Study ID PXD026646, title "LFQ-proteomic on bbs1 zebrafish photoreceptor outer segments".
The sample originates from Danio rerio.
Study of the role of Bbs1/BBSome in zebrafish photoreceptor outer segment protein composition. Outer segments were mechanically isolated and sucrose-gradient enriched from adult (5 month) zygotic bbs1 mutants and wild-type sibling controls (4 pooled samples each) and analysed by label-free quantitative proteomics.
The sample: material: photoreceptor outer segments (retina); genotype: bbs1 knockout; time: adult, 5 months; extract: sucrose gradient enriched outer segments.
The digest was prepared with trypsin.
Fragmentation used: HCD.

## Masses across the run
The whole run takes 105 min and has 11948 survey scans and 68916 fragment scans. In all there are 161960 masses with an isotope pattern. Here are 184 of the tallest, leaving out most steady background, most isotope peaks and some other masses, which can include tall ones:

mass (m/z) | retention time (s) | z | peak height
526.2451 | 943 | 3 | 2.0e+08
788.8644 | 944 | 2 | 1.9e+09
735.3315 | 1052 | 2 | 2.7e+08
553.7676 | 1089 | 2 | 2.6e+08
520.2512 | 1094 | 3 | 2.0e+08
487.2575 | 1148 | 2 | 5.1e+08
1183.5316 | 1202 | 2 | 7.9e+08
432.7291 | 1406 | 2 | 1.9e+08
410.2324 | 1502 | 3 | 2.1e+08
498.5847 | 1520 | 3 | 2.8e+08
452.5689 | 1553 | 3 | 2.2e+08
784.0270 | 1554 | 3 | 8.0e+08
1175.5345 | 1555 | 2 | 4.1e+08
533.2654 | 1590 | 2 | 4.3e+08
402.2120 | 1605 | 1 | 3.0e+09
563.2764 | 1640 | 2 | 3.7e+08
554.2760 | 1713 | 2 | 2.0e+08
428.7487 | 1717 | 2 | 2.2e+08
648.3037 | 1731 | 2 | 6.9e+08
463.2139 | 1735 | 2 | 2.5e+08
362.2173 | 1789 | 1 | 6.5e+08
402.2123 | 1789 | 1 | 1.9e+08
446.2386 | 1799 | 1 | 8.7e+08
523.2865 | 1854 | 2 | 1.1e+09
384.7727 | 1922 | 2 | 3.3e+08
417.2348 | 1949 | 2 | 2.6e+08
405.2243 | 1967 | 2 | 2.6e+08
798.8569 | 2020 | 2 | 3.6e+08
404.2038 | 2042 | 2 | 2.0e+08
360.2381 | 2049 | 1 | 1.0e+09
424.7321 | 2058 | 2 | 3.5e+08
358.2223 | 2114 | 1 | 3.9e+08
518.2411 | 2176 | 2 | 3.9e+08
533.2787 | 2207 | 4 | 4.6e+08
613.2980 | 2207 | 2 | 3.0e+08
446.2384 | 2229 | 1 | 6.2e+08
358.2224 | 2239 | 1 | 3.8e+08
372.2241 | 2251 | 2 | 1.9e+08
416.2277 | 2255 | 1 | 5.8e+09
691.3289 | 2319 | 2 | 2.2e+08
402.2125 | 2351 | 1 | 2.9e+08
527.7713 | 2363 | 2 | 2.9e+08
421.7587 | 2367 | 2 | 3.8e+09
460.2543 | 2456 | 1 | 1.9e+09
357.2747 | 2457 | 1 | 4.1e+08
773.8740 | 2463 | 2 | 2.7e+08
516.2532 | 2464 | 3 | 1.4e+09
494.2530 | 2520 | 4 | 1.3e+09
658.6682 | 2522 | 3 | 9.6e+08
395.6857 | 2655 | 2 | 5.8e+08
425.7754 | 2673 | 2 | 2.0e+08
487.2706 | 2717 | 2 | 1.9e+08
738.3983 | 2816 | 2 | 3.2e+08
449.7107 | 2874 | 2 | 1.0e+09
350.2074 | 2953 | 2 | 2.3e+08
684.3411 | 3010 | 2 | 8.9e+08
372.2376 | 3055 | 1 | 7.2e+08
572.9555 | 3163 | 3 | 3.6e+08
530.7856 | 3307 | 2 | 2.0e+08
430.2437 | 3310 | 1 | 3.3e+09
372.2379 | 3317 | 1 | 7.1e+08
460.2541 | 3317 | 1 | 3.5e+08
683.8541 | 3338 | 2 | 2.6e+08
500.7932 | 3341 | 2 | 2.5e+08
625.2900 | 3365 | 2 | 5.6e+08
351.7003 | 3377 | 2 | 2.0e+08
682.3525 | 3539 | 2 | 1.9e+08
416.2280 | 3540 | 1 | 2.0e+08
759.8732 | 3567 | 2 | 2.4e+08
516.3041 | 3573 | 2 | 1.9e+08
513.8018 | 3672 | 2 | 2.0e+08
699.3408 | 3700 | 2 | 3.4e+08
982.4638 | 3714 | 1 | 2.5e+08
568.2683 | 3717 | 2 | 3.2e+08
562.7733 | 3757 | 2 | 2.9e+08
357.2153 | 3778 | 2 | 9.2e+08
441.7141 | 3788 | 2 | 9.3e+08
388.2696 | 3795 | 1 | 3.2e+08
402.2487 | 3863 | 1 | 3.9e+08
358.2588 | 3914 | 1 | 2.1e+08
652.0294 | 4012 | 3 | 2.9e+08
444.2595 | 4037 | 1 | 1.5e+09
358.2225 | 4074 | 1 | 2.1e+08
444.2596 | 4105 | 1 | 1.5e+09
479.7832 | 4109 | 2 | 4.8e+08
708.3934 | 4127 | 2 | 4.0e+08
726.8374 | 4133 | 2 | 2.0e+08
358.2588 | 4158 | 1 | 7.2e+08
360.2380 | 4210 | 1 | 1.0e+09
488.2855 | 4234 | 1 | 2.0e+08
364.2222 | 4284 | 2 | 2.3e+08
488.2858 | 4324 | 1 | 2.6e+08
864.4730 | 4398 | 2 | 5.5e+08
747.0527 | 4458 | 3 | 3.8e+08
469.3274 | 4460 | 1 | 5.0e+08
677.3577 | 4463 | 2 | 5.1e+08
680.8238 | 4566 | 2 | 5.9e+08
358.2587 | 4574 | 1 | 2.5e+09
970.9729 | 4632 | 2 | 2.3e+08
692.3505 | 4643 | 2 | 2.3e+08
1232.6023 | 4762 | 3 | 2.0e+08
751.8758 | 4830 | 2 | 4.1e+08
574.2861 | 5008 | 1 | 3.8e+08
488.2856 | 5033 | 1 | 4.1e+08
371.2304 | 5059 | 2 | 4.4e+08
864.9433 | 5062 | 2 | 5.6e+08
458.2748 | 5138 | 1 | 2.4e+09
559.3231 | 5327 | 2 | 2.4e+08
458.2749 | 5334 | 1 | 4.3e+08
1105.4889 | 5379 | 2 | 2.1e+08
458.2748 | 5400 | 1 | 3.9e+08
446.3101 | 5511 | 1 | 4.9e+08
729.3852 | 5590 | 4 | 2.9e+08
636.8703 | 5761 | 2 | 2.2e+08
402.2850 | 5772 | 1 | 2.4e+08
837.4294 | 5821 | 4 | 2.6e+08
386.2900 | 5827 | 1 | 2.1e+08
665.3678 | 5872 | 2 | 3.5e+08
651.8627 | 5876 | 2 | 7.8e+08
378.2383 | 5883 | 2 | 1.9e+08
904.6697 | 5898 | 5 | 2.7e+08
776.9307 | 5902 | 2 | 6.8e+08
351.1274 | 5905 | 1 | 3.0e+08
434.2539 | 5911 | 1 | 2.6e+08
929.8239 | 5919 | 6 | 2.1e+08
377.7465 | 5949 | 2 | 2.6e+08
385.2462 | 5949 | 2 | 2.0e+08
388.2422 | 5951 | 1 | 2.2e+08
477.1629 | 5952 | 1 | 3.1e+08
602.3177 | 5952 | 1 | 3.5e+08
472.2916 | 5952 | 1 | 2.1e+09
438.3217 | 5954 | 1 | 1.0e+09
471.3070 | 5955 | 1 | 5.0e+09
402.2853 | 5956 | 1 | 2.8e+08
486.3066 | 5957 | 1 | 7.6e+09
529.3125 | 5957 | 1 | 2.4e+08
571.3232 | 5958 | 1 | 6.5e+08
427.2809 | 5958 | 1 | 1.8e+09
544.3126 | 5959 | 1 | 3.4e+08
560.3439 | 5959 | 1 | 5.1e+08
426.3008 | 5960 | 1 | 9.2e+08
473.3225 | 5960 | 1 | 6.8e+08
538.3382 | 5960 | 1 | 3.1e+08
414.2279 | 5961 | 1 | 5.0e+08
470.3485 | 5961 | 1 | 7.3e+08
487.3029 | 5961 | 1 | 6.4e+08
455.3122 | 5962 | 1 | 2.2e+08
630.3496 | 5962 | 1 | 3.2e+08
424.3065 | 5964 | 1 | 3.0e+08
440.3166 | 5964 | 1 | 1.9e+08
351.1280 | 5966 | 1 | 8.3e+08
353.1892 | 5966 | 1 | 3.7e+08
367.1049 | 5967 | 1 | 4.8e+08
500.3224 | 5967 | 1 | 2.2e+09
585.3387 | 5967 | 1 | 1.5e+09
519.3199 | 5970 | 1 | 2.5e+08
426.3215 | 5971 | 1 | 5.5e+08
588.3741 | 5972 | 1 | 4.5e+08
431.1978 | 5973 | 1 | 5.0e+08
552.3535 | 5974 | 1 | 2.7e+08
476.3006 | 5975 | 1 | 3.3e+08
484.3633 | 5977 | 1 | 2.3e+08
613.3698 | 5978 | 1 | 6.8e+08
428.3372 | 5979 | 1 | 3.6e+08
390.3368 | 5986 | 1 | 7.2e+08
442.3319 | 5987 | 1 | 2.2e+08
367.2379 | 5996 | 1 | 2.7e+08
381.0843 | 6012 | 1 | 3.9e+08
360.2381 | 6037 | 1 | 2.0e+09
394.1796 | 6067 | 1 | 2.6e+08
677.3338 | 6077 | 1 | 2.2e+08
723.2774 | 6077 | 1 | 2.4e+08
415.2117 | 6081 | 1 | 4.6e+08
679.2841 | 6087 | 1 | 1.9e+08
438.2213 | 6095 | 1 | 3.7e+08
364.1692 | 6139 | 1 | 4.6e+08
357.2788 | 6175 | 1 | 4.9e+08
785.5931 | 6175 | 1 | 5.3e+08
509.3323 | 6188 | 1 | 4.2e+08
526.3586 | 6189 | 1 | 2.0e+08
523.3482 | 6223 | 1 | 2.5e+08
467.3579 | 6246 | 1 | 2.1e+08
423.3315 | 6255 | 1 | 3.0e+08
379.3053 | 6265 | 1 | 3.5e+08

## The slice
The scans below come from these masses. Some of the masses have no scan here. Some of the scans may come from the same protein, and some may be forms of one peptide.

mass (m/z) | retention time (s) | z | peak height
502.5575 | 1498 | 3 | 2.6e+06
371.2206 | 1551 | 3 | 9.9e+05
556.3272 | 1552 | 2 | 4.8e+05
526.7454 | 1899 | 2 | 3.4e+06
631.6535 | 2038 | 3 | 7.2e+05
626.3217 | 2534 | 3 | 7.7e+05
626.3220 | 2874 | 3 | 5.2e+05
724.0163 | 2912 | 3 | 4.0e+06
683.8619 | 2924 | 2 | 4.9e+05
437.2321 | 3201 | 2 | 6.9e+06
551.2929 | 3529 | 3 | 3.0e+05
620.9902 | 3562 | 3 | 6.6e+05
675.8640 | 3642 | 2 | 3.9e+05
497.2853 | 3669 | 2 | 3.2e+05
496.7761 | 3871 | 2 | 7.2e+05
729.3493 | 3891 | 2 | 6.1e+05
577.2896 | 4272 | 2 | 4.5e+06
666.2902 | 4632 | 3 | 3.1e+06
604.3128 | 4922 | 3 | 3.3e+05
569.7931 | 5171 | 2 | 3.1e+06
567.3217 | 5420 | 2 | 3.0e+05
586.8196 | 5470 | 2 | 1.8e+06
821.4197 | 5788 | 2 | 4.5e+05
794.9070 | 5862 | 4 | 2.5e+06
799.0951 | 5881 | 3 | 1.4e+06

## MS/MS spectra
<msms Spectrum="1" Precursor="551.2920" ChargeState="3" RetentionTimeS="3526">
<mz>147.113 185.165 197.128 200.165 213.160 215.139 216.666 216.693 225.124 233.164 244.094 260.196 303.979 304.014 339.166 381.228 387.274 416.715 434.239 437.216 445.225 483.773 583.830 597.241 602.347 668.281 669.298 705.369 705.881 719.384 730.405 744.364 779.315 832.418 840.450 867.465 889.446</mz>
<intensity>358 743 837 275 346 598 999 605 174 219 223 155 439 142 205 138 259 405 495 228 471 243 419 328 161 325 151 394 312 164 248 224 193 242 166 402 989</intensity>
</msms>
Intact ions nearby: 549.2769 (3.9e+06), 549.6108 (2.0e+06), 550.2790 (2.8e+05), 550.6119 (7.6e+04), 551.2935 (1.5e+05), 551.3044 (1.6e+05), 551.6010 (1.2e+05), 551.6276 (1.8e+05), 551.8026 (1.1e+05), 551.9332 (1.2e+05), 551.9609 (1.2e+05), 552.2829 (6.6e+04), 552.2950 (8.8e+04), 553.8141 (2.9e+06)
Possible sequences: {"EINESLVHQVNELK": "very strong"}
Annotated peaks: y_1+ = 147.113, a_2+ = 215.139, b_2-H2O+ = 225.124, y_2+ = 260.196, b_3-H2O+ = 339.166, y_7++ = 434.239, y_8++ = 483.773, y_10++ = 583.830, y_5+ = 602.347, b_6-NH3+ = 669.298, y_12++ = 705.369, y_6+ = 730.405, b_13-H2O++ = 744.364, y_7+ = 867.465

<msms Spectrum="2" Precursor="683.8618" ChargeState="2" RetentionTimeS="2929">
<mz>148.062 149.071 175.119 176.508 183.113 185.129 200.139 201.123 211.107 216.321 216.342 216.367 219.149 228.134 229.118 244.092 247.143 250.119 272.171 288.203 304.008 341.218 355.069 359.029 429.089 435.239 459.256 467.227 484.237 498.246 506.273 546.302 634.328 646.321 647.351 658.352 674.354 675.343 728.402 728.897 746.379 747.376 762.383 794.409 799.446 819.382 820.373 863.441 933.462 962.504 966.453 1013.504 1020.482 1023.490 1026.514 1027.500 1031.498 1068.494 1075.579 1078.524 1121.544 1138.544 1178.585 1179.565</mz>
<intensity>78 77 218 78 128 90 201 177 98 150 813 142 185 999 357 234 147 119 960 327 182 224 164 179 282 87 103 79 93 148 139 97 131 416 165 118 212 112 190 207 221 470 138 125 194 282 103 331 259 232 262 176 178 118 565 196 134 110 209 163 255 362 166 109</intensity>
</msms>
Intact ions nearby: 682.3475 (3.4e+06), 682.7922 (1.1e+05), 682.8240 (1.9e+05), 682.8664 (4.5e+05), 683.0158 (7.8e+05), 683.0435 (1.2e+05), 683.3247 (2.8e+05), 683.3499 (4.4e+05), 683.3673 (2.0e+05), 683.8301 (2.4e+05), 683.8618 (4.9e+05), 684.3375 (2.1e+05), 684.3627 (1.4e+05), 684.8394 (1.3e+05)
Possible sequences: {"INIYTQQAIM[Oxidation]R": "very strong"}
Annotated peaks: y_1+ = 175.119, a_2+ = 200.139, b_2-NH3+ = 211.107, b_2+ = 228.134, b_3+ = 341.218, y_3+ = 435.239, y_4+ = 506.273, y_5+ = 634.328, parent-NH3++ = 675.343, y_7-CH4SO+ = 799.446, y_7+ = 863.441, y_8-CH4SO+ = 962.504, y_8+ = 1026.514

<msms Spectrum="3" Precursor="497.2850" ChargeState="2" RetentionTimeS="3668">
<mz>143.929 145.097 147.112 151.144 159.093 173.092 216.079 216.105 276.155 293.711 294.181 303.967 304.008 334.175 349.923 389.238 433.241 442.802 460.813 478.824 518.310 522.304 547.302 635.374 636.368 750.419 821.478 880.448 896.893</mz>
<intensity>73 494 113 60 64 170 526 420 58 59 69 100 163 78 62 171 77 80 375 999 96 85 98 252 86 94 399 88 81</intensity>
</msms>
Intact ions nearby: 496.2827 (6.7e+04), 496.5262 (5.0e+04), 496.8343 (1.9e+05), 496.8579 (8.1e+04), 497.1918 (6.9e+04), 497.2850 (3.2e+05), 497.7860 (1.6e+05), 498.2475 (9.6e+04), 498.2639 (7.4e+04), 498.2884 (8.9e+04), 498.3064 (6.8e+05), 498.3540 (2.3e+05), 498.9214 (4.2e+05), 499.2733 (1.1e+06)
Possible sequences: {"TASVFVLEK": "very strong"}
Annotated peaks: a_2+ = 145.097, y_1+ = 147.112, b_2+ = 173.092, y_2+ = 276.155, int. SVF = 334.175, y_3+ = 389.238, int. SVFV = 433.241, y_5+ = 635.374, y_7+ = 821.478

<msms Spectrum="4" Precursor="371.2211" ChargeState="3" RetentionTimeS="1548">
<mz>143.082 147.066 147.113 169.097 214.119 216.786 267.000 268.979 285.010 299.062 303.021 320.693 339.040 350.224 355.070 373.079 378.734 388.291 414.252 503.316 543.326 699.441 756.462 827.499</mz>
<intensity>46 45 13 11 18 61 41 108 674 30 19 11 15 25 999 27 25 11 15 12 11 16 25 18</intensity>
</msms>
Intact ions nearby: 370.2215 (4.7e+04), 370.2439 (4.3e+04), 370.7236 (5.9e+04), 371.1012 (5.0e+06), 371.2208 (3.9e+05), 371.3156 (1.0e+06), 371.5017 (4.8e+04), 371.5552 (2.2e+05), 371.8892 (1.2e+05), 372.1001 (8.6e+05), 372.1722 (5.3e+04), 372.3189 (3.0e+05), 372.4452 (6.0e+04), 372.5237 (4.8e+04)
Possible sequences: {"AAAAAGPVDIKK": "strong"}
Annotated peaks: b_2+ = 143.082, y_1+ = 147.113, b_3+ = 214.119, y_6++ = 350.224, y_7++ = 378.734, y_3+ = 388.291, y_8++ = 414.252, y_4+ = 503.316, y_6+ = 699.441, y_7+ = 756.462, y_8+ = 827.499

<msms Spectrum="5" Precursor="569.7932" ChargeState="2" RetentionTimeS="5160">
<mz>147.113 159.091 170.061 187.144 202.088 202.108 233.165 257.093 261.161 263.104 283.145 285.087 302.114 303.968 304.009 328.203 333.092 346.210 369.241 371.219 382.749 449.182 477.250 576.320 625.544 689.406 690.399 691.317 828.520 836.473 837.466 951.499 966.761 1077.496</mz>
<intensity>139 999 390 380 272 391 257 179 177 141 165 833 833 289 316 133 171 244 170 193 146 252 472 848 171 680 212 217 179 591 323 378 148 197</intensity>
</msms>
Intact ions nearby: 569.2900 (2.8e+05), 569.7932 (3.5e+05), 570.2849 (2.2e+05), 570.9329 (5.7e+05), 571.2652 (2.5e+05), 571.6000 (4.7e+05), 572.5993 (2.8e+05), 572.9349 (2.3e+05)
Possible sequences: {"WDFIVMQAK with an M+1 precursor": "very strong"}
Annotated peaks: y_1+ = 147.113, imm W = 159.091, int. FI-CO = 233.165, int. FI = 261.161, int. DF = 263.104, b_2+ = 302.114, y_3+ = 346.210, b_3+ = 449.182, y_4+ = 477.250, y_5+ = 576.320, y_6+ = 689.406, y_7+ = 836.473, y_8+ = 951.499

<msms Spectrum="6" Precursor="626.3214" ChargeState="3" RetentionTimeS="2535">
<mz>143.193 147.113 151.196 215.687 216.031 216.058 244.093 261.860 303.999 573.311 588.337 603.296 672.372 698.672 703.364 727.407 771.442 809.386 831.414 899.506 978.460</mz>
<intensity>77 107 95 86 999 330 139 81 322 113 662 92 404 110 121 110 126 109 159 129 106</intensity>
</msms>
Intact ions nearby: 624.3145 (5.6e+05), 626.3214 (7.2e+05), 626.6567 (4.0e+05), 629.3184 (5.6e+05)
Possible sequences: {"KLEAMVVQM[Oxidation]QDPSTGVK": "very strong"}
Annotated peaks: y_1+ = 147.113, int. QD = 244.093, b_5+ = 573.311, y_6+ = 588.337, y_11++ = 603.296, b_6+ = 672.372, y_7+ = 703.364, b_7+ = 771.442, y_15-H2O++ = 809.386, y_8+ = 831.414, b_8+ = 899.506, y_9+ = 978.460

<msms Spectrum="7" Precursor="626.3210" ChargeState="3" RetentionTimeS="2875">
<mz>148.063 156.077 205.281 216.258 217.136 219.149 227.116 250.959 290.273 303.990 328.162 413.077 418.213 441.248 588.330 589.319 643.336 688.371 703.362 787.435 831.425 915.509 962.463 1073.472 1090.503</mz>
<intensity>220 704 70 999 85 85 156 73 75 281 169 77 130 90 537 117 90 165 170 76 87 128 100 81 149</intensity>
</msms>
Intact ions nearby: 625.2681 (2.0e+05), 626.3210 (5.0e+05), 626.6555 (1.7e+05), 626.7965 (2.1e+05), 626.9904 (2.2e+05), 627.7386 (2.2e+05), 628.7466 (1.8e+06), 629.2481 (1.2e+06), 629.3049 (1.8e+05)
The same precursor as scan 6, but 6 min later. A modification may sit on another residue here, which would move the fragments between the two sites. Recurring here: scan 6's y_6+, y_7+ and y_8+.
Possible sequences: {"KLEAM[Oxidation]VVQMQDPSTGVK": "strong"}
Annotated peaks: y_6+ = 588.330, b_6+ = 688.371, y_7+ = 703.362, b_7+ = 787.435, y_8+ = 831.425, b_8+ = 915.509, y_9+ = 962.463, y_10-NH3+ = 1073.472, y_10+ = 1090.503

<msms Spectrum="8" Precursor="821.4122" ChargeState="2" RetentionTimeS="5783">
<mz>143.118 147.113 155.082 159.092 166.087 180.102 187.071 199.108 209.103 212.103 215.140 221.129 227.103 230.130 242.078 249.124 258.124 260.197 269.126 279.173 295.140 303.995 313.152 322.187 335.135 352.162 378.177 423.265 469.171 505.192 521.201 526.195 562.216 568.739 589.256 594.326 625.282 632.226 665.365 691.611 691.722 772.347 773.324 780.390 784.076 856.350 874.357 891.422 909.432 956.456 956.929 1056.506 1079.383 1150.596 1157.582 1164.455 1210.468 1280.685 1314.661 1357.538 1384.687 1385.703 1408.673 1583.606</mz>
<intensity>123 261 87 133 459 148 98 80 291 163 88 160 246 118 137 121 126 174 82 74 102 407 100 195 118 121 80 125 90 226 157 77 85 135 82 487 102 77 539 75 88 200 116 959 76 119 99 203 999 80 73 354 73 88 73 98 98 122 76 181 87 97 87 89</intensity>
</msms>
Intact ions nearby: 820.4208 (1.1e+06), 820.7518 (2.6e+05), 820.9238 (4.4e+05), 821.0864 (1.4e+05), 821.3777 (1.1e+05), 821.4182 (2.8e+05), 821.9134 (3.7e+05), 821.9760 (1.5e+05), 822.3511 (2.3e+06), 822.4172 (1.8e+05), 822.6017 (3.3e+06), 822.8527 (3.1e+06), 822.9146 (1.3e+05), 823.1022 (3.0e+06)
Possible sequences: {"WAAEDIDYAIYLAK": "weak"}
Annotated peaks: y_1+ = 147.113, imm W = 159.092, a_2+ = 230.130, b_2+ = 258.124, y_12+ = 1384.687

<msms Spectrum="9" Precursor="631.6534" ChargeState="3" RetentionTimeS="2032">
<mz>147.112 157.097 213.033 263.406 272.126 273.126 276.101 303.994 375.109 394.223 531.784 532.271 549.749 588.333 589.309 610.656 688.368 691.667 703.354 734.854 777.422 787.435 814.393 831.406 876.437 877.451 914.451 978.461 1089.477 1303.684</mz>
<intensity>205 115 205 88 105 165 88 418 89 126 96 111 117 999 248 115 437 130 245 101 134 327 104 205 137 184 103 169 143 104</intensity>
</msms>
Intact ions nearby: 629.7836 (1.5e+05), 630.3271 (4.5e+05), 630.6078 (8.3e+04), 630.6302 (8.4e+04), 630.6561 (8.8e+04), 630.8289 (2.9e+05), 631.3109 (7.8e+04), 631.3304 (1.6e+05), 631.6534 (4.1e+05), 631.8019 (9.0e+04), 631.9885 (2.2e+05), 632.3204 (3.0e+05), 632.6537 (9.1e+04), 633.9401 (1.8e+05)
Relative to scan 6, the neutral mass is about 16.00 Da heavier. Shared peaks include scan 6's y_1+, y_6+, y_7+, y_8+ and y_9+. Shifted by that mass: scan 6's b_5+ to 589.309, b_6+ to 688.368, b_7+ to 787.435.
Possible sequences: {"KLEAM[Oxidation]VVQM[Oxidation]QDPSTGVK": "very strong"}
Annotated peaks: y_1+ = 147.112, int. GV = 157.097, int. QM[Oxidation] = 276.101, b_7++ = 394.223, y_6+ = 588.333, b_5+ = 589.309, b_6+ = 688.368, y_7+ = 703.354, b_7+ = 787.435, y_8-NH3+ = 814.393, y_8+ = 831.406, y_9-CH4SO+ = 914.451, y_9+ = 978.461, y_10-NH3+ = 1089.477

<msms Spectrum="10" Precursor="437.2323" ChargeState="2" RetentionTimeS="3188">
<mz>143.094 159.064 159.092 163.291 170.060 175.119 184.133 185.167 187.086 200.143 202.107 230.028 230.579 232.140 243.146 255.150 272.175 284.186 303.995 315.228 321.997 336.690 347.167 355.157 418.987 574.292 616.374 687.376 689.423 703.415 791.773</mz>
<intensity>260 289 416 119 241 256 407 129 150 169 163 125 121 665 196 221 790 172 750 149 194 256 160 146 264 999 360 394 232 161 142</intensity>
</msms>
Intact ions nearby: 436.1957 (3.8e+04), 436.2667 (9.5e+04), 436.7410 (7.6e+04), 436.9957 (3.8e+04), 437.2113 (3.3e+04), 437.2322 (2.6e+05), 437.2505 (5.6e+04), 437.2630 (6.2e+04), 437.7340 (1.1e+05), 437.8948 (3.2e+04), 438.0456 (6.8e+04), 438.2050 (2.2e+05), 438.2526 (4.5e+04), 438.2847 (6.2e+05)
Possible sequences: {"WINIDGR": "very strong"}
Annotated peaks: imm W = 159.092, y_1+ = 175.119, y_2+ = 232.140, a_2+ = 272.175, y_3+ = 347.167, y_5+ = 574.292, y_6+ = 687.376

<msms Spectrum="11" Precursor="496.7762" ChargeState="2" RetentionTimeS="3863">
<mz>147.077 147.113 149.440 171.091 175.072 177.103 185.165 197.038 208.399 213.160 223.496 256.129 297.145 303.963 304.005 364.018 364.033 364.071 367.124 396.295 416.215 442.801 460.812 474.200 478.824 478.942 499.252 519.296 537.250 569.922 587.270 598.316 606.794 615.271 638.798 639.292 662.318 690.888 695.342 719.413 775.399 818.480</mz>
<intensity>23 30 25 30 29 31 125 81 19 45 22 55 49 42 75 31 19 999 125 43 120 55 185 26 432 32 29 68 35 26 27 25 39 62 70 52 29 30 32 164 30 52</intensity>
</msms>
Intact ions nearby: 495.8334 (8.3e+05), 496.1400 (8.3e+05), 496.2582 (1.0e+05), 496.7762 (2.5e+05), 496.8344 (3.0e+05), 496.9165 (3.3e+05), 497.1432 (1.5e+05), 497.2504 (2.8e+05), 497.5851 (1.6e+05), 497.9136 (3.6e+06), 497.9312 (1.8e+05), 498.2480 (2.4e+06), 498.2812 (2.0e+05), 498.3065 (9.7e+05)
Possible sequences: {"SSVSLGAMLK": "strong"}
Annotated peaks: a_2+ = 147.077, y_1+ = 147.113, b_2+ = 175.072, b_3-H2O+ = 256.129, y_5+ = 519.296, y_7+ = 719.413, y_8+ = 818.480

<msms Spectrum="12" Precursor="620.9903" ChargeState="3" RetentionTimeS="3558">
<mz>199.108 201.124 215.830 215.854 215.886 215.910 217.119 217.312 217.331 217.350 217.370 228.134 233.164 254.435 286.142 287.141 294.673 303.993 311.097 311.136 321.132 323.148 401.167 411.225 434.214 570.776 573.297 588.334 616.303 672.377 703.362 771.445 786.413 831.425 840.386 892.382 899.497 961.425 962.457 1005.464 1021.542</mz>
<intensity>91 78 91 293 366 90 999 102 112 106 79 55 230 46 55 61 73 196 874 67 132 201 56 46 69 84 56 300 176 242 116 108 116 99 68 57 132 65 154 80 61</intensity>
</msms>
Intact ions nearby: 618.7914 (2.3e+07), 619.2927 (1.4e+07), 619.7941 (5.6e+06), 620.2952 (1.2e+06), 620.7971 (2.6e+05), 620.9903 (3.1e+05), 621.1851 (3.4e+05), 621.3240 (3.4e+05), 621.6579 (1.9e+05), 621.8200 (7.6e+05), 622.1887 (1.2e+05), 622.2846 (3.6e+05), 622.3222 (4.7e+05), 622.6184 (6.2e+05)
Compared with scan 7, this peptide measures about 15.99 Da lighter. Recurring here: that scan's y_6+, y_7+, y_8+ and y_9+. Moved by the same mass: that scan's b_6+ to 672.377, b_7+ to 771.445, b_8+ to 899.497.
Possible sequences: {"KLEAMVVQMQDPSTGVK": "strong"}
Annotated peaks: y_6++ = 294.673, b_5+ = 573.297, y_6+ = 588.334, b_6+ = 672.377, y_7+ = 703.362, b_7+ = 771.445, y_8+ = 831.425, b_8+ = 899.497, y_9+ = 962.457

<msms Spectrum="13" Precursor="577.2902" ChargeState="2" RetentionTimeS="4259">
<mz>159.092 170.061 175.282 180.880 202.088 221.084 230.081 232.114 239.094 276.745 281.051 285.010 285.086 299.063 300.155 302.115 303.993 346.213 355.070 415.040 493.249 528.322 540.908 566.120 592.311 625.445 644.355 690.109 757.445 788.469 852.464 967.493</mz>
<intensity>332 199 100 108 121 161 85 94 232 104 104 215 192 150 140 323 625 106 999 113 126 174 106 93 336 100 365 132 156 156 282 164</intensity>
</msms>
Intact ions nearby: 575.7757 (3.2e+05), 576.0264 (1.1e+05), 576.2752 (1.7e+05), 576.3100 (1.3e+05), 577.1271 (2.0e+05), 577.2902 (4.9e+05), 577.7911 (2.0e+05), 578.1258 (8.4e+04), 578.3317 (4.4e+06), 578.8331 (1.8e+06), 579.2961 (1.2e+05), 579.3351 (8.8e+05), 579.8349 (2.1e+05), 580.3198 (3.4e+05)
Possible sequences: {"WDFIVM[Oxidation]QAK": "very strong"}
Annotated peaks: imm W = 159.092, b_2+ = 302.115, y_3+ = 346.213, y_4+ = 493.249, y_5+ = 592.311, y_7-CH4SO+ = 788.469, y_7+ = 852.464, y_8+ = 967.493

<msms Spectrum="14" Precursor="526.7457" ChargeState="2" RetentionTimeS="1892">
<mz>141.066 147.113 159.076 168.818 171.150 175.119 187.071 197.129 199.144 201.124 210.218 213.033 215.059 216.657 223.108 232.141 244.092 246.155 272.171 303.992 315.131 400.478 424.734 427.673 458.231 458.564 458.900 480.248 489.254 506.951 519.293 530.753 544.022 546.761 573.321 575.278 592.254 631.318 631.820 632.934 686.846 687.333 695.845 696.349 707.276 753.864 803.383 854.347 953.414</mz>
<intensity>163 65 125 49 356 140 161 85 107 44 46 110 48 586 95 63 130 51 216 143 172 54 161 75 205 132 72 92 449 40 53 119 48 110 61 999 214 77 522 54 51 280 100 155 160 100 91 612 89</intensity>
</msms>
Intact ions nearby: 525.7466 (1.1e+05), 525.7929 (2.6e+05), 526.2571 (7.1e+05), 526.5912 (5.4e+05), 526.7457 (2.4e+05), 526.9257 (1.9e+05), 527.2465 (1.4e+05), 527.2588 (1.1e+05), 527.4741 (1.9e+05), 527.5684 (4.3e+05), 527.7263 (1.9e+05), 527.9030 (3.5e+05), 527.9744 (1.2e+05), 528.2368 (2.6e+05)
Possible sequences: {"VVFDC[Carbamidomethyl]QER": "very strong"}
Annotated peaks: a_2+ = 171.150, y_1+ = 175.119, b_2+ = 199.144, y_6++ = 427.673, y_4+ = 592.254, y_5+ = 707.276, y_6+ = 854.347, y_7+ = 953.414

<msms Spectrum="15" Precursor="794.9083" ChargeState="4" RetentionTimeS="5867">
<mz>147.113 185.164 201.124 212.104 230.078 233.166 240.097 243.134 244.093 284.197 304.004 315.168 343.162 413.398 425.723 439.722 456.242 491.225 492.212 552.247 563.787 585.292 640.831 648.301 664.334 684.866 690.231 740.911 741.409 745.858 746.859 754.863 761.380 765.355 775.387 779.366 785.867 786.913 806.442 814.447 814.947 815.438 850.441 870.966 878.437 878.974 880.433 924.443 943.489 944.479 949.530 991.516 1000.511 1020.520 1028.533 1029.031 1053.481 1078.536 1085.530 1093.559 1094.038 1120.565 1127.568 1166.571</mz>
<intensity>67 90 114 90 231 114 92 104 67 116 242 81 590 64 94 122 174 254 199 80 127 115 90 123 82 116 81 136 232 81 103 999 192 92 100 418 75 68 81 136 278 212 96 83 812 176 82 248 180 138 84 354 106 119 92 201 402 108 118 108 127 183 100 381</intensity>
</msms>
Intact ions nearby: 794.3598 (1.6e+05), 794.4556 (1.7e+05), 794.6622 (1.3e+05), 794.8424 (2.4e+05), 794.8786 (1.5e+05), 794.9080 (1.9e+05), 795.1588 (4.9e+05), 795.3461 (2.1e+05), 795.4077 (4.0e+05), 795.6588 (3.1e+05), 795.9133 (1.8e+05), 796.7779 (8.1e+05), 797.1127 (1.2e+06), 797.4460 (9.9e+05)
Possible sequences: unknown

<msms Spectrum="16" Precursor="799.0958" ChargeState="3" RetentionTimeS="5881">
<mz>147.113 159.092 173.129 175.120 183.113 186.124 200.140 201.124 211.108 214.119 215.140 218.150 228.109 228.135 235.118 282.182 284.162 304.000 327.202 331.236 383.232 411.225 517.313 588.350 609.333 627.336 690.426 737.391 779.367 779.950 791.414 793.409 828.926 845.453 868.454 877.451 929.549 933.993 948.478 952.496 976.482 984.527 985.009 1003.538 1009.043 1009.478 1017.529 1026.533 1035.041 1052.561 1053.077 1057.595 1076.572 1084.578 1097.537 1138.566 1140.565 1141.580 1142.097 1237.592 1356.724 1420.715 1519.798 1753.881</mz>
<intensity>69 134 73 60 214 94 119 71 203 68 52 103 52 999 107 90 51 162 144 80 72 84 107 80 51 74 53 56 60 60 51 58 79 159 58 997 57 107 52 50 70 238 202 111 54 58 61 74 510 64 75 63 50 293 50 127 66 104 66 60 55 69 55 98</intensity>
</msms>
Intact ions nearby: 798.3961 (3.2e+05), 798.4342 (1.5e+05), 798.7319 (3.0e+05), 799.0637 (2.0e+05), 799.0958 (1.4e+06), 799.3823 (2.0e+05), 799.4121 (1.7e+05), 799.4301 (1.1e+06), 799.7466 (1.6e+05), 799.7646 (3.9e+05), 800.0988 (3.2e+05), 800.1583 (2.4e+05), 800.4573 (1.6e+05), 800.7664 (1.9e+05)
Possible sequences: {"LNVTTIPHVM[Oxidation]TDQDIIAWIAK": "very strong"}
Annotated peaks: y_1+ = 147.113, imm W = 159.092, int. NV-CO = 186.124, a_2+ = 200.140, y_2-NH3+ = 201.124, b_2-NH3+ = 211.108, int. NV = 214.119, int. TI = 215.140, y_2+ = 218.150, b_2+ = 228.135, int. PH = 235.118, b_3+ = 327.202, y_3+ = 331.236, b_4-NH3+ = 411.225, y_4+ = 517.313, y_5+ = 588.350, y_14++ = 828.926, y_15-CH4SO++ = 845.453, y_15++ = 877.451, y_8+ = 929.549, y_16++ = 933.993, y_18-NH3++ = 1026.533, y_18++ = 1035.041, y_19++ = 1084.578, y_12-CH4SO+ = 1356.724, y_12+ = 1420.715, y_15+ = 1753.881

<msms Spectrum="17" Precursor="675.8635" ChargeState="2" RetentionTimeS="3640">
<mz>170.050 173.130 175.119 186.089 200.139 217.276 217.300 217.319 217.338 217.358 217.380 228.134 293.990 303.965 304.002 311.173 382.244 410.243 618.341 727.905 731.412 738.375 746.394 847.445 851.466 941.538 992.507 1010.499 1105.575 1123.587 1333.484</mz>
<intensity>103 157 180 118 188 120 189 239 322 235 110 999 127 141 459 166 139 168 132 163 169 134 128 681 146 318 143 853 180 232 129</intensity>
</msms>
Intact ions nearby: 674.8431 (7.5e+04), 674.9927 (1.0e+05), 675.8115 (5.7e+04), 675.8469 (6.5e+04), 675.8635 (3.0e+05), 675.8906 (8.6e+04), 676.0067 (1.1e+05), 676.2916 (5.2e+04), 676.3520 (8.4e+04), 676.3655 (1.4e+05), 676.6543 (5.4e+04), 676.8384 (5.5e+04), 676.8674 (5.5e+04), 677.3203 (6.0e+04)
Against scan 2, the neutral mass is about 16.00 Da lighter. Shared peaks include scan 2's b_2+ and y_1+. Moved by the same mass: that scan's y_5+ to 618.341, y_7+ to 847.445, y_8+ to 1010.499.
Possible sequences: {"INIYTQQAIMR": "very strong"}
Annotated peaks: y_1+ = 175.119, a_2+ = 200.139, b_2+ = 228.134, y_5+ = 618.341, y_6+ = 746.394, y_7+ = 847.445, y_8-H2O+ = 992.507, y_8+ = 1010.499, y_9-H2O+ = 1105.575, y_9+ = 1123.587

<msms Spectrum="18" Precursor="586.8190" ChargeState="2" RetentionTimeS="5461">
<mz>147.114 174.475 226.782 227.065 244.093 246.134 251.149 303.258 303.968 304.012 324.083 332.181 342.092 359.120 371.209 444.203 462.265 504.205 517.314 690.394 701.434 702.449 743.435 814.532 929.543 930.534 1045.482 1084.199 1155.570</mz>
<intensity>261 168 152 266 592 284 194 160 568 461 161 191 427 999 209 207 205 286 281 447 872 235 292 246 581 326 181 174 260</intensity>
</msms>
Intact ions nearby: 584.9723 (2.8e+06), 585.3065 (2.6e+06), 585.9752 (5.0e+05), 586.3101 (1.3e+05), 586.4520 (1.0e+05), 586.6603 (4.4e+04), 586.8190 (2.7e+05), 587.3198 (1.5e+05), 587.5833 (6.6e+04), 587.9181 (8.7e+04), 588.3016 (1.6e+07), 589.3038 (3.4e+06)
Relative to scan 16, the neutral mass is about 1222.64 Da lighter. Recurring here: scan 16's y_1+, y_4+ and y_8+.
Possible sequences: {"DQDIIAWIAK": "very strong"}
Annotated peaks: y_1+ = 147.114, b_2-NH3+ = 227.065, b_2+ = 244.093, b_3-NH3+ = 342.092, b_3+ = 359.120, int. IAW = 371.209, y_4+ = 517.314, y_6+ = 701.434, y_8+ = 929.543

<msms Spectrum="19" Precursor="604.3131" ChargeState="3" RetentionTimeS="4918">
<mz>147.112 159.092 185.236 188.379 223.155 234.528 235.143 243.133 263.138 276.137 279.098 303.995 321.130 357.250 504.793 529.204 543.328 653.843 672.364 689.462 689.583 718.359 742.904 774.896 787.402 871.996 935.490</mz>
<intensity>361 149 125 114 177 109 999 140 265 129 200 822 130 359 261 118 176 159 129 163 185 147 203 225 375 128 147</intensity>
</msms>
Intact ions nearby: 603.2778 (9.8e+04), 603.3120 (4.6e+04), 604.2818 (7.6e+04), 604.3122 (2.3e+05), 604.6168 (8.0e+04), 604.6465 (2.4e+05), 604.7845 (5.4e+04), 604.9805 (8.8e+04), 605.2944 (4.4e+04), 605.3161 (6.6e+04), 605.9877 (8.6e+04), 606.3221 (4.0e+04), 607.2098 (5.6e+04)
Possible sequences: {"YVLEAAQTHIFM[Oxidation]LMK": "weak", "YVLEAAQTHIFMLM[Oxidation]K": "very weak"}
Positional isomers that this scan does not fully resolve.
Annotated peaks under the best match: y_1+ = 147.112, a_2+ = 235.143, b_2+ = 263.138, y_11++ = 653.843, y_12++ = 718.359, y_13-CH4SO++ = 742.904, y_13++ = 774.896, y_7+ = 935.490

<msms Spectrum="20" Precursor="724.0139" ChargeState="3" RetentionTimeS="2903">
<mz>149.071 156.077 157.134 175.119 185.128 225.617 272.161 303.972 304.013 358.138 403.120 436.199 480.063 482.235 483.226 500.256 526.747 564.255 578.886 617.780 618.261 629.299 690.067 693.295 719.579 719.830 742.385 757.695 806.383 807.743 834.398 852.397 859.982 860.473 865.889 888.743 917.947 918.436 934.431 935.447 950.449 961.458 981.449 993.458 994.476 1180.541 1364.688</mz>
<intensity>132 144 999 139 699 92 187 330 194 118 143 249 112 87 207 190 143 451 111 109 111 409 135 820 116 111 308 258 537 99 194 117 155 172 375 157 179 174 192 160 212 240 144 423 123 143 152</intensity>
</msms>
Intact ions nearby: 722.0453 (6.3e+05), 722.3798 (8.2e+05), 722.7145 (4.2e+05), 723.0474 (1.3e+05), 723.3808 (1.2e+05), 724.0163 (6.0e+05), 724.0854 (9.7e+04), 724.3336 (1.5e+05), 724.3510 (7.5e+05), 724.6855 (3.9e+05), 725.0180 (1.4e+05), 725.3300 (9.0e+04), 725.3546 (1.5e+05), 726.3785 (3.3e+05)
Possible sequences: {"AISPAPHNFTEAQLEQNM[Oxidation]R": "very strong"}
Annotated peaks: a_2+ = 157.134, y_1+ = 175.119, b_2+ = 185.128, b_3+ = 272.161, y_3+ = 436.199, y_4-CH4SO+ = 500.256, y_4+ = 564.255, y_5-CH4SO+ = 629.299, y_5+ = 693.295, y_6-CH4SO+ = 742.385, y_6+ = 806.383, y_14++ = 865.889, b_9-NH3+ = 918.436, y_7+ = 934.431, y_17-CH4SO++ = 961.458, y_17++ = 993.458

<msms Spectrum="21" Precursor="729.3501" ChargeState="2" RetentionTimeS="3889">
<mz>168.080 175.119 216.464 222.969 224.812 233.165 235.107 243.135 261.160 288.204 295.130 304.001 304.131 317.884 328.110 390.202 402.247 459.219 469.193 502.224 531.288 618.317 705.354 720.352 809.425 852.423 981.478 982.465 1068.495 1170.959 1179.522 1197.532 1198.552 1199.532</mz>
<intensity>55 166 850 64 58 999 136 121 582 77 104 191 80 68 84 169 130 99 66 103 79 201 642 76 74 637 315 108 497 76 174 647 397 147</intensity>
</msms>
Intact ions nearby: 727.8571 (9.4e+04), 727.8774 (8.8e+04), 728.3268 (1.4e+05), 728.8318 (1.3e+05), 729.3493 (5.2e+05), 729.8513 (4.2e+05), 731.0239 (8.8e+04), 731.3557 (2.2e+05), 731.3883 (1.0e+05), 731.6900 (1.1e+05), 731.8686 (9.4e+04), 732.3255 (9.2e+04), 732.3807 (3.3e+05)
Possible sequences: {"FLESEFSSENLR": "very strong"}
Annotated peaks: y_1+ = 175.119, a_2+ = 233.165, int. FS = 235.107, int. LE = 243.135, b_2+ = 261.160, y_2+ = 288.204, b_3+ = 390.202, y_3+ = 402.247, b_4-H2O+ = 459.219, y_4+ = 531.288, y_5+ = 618.317, y_6+ = 705.354, parent-H2O++ = 720.352, y_7+ = 852.423, y_8+ = 981.478, y_9+ = 1068.495, y_10-H2O+ = 1179.522, y_10+ = 1197.532

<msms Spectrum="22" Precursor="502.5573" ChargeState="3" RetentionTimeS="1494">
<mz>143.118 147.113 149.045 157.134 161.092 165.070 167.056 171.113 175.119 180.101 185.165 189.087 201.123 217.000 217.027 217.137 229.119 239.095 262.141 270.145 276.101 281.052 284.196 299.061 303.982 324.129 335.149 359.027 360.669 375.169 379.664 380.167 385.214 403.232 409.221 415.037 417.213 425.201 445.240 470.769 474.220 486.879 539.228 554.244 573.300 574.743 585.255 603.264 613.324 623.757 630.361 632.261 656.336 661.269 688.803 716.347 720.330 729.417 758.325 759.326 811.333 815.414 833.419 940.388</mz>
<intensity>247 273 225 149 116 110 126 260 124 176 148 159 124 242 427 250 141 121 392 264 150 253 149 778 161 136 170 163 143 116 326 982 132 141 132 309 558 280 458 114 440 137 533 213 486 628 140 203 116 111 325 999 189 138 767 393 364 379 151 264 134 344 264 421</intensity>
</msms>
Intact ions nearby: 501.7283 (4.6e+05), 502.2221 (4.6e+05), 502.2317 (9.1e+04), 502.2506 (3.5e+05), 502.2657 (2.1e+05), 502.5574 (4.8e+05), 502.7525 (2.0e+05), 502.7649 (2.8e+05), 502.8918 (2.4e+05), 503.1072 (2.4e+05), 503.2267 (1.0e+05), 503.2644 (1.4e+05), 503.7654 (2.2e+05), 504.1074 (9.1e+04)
Possible sequences: {"GALDAHEQEEYDK with an M+1 precursor": "very strong"}
Annotated peaks: y_1+ = 147.113, y_2+ = 262.141, int. DAH = 324.129, y_3+ = 425.201, y_8++ = 539.228, y_4+ = 554.244, y_9++ = 574.743, y_10-NH3++ = 623.757, y_10++ = 632.261, y_11++ = 688.803, y_6+ = 811.333, y_7+ = 940.388

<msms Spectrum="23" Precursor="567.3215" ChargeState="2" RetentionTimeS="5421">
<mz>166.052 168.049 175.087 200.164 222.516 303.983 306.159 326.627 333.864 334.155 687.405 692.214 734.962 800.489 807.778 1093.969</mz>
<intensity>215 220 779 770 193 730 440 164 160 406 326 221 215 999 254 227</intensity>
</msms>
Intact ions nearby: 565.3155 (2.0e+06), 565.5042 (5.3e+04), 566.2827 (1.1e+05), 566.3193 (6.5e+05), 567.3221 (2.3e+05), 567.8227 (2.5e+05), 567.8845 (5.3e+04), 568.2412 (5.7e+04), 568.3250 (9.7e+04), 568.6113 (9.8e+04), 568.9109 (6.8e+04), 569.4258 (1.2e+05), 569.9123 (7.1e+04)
Possible sequences: {"FWLAVQELK": "strong"}
Annotated peaks: a_2+ = 306.159, b_2+ = 334.155, y_6+ = 687.405, y_7+ = 800.489

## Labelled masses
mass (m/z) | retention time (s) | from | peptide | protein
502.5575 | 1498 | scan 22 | GALDAHEQEEYDK with an M+1 precursor | rgs9a
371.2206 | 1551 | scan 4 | AAAAAGPVDIKK | rgs9a
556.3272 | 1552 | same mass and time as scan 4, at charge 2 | AAAAAGPVDIKK | rgs9a
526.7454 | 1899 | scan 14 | VVFDC[Carbamidomethyl]QER | rgs9a
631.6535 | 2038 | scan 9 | KLEAM[Oxidation]VVQM[Oxidation]QDPSTGVK | rgs9a
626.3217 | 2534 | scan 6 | KLEAMVVQM[Oxidation]QDPSTGVK | rgs9a
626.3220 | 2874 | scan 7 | KLEAM[Oxidation]VVQMQDPSTGVK | rgs9a
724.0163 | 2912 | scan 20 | AISPAPHNFTEAQLEQNM[Oxidation]R | rgs9a
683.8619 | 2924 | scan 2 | INIYTQQAIM[Oxidation]R | rgs9a
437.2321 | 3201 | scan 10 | WINIDGR | rgs9a
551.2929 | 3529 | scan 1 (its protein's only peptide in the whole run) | EINESLVHQVNELK | hvcn1 (rests on one peptide)
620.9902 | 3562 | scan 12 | KLEAMVVQMQDPSTGVK | rgs9a
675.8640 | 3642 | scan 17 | INIYTQQAIMR | rgs9a
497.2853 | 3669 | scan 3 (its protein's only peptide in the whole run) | TASVFVLEK | thoc3 (rests on one peptide)
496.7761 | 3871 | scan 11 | SSVSLGAMLK | rgs9a
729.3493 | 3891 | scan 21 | FLESEFSSENLR | rgs7a
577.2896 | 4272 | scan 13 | WDFIVM[Oxidation]QAK | rgs9a
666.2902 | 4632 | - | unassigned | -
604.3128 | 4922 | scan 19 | YVLEAAQTHIFM[Oxidation]LMK (site uncertain) | rgs9a
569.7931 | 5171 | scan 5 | WDFIVMQAK with an M+1 precursor | rgs9a
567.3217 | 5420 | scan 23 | FWLAVQELK | rgs7a
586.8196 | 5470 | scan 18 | DQDIIAWIAK | rgs9a
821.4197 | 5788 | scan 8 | WAAEDIDYAIYLAK (uncertain) | rgs9a, if the peptide is right
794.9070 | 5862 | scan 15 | unassigned | -
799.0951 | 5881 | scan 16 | LNVTTIPHVM[Oxidation]TDQDIIAWIAK | rgs9a

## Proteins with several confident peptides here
- Scans 2, 4, 5, 6, 7, 9, 10, 11, 12, 13, 14, 16, 17, 18, 19, 20 and 22: 12 peptides of Regulator of G-protein signaling 9a isoform X1 (rgs9a, A0AC58IZN6). These scans cover residues 22-38, 44-64, 137-149, 158-166, 181-188, 228-238, 243-252, 365-371, 386-400, 420-438 and 460-471 of its 480 residues. Scan 8 may belong here too.
- Scans 21 and 23: 2 peptides of Regulator of G-protein signaling 7a isoform X1 (rgs7a, A0AC58HMR7). These scans cover residues 350-370 of its 487 residues.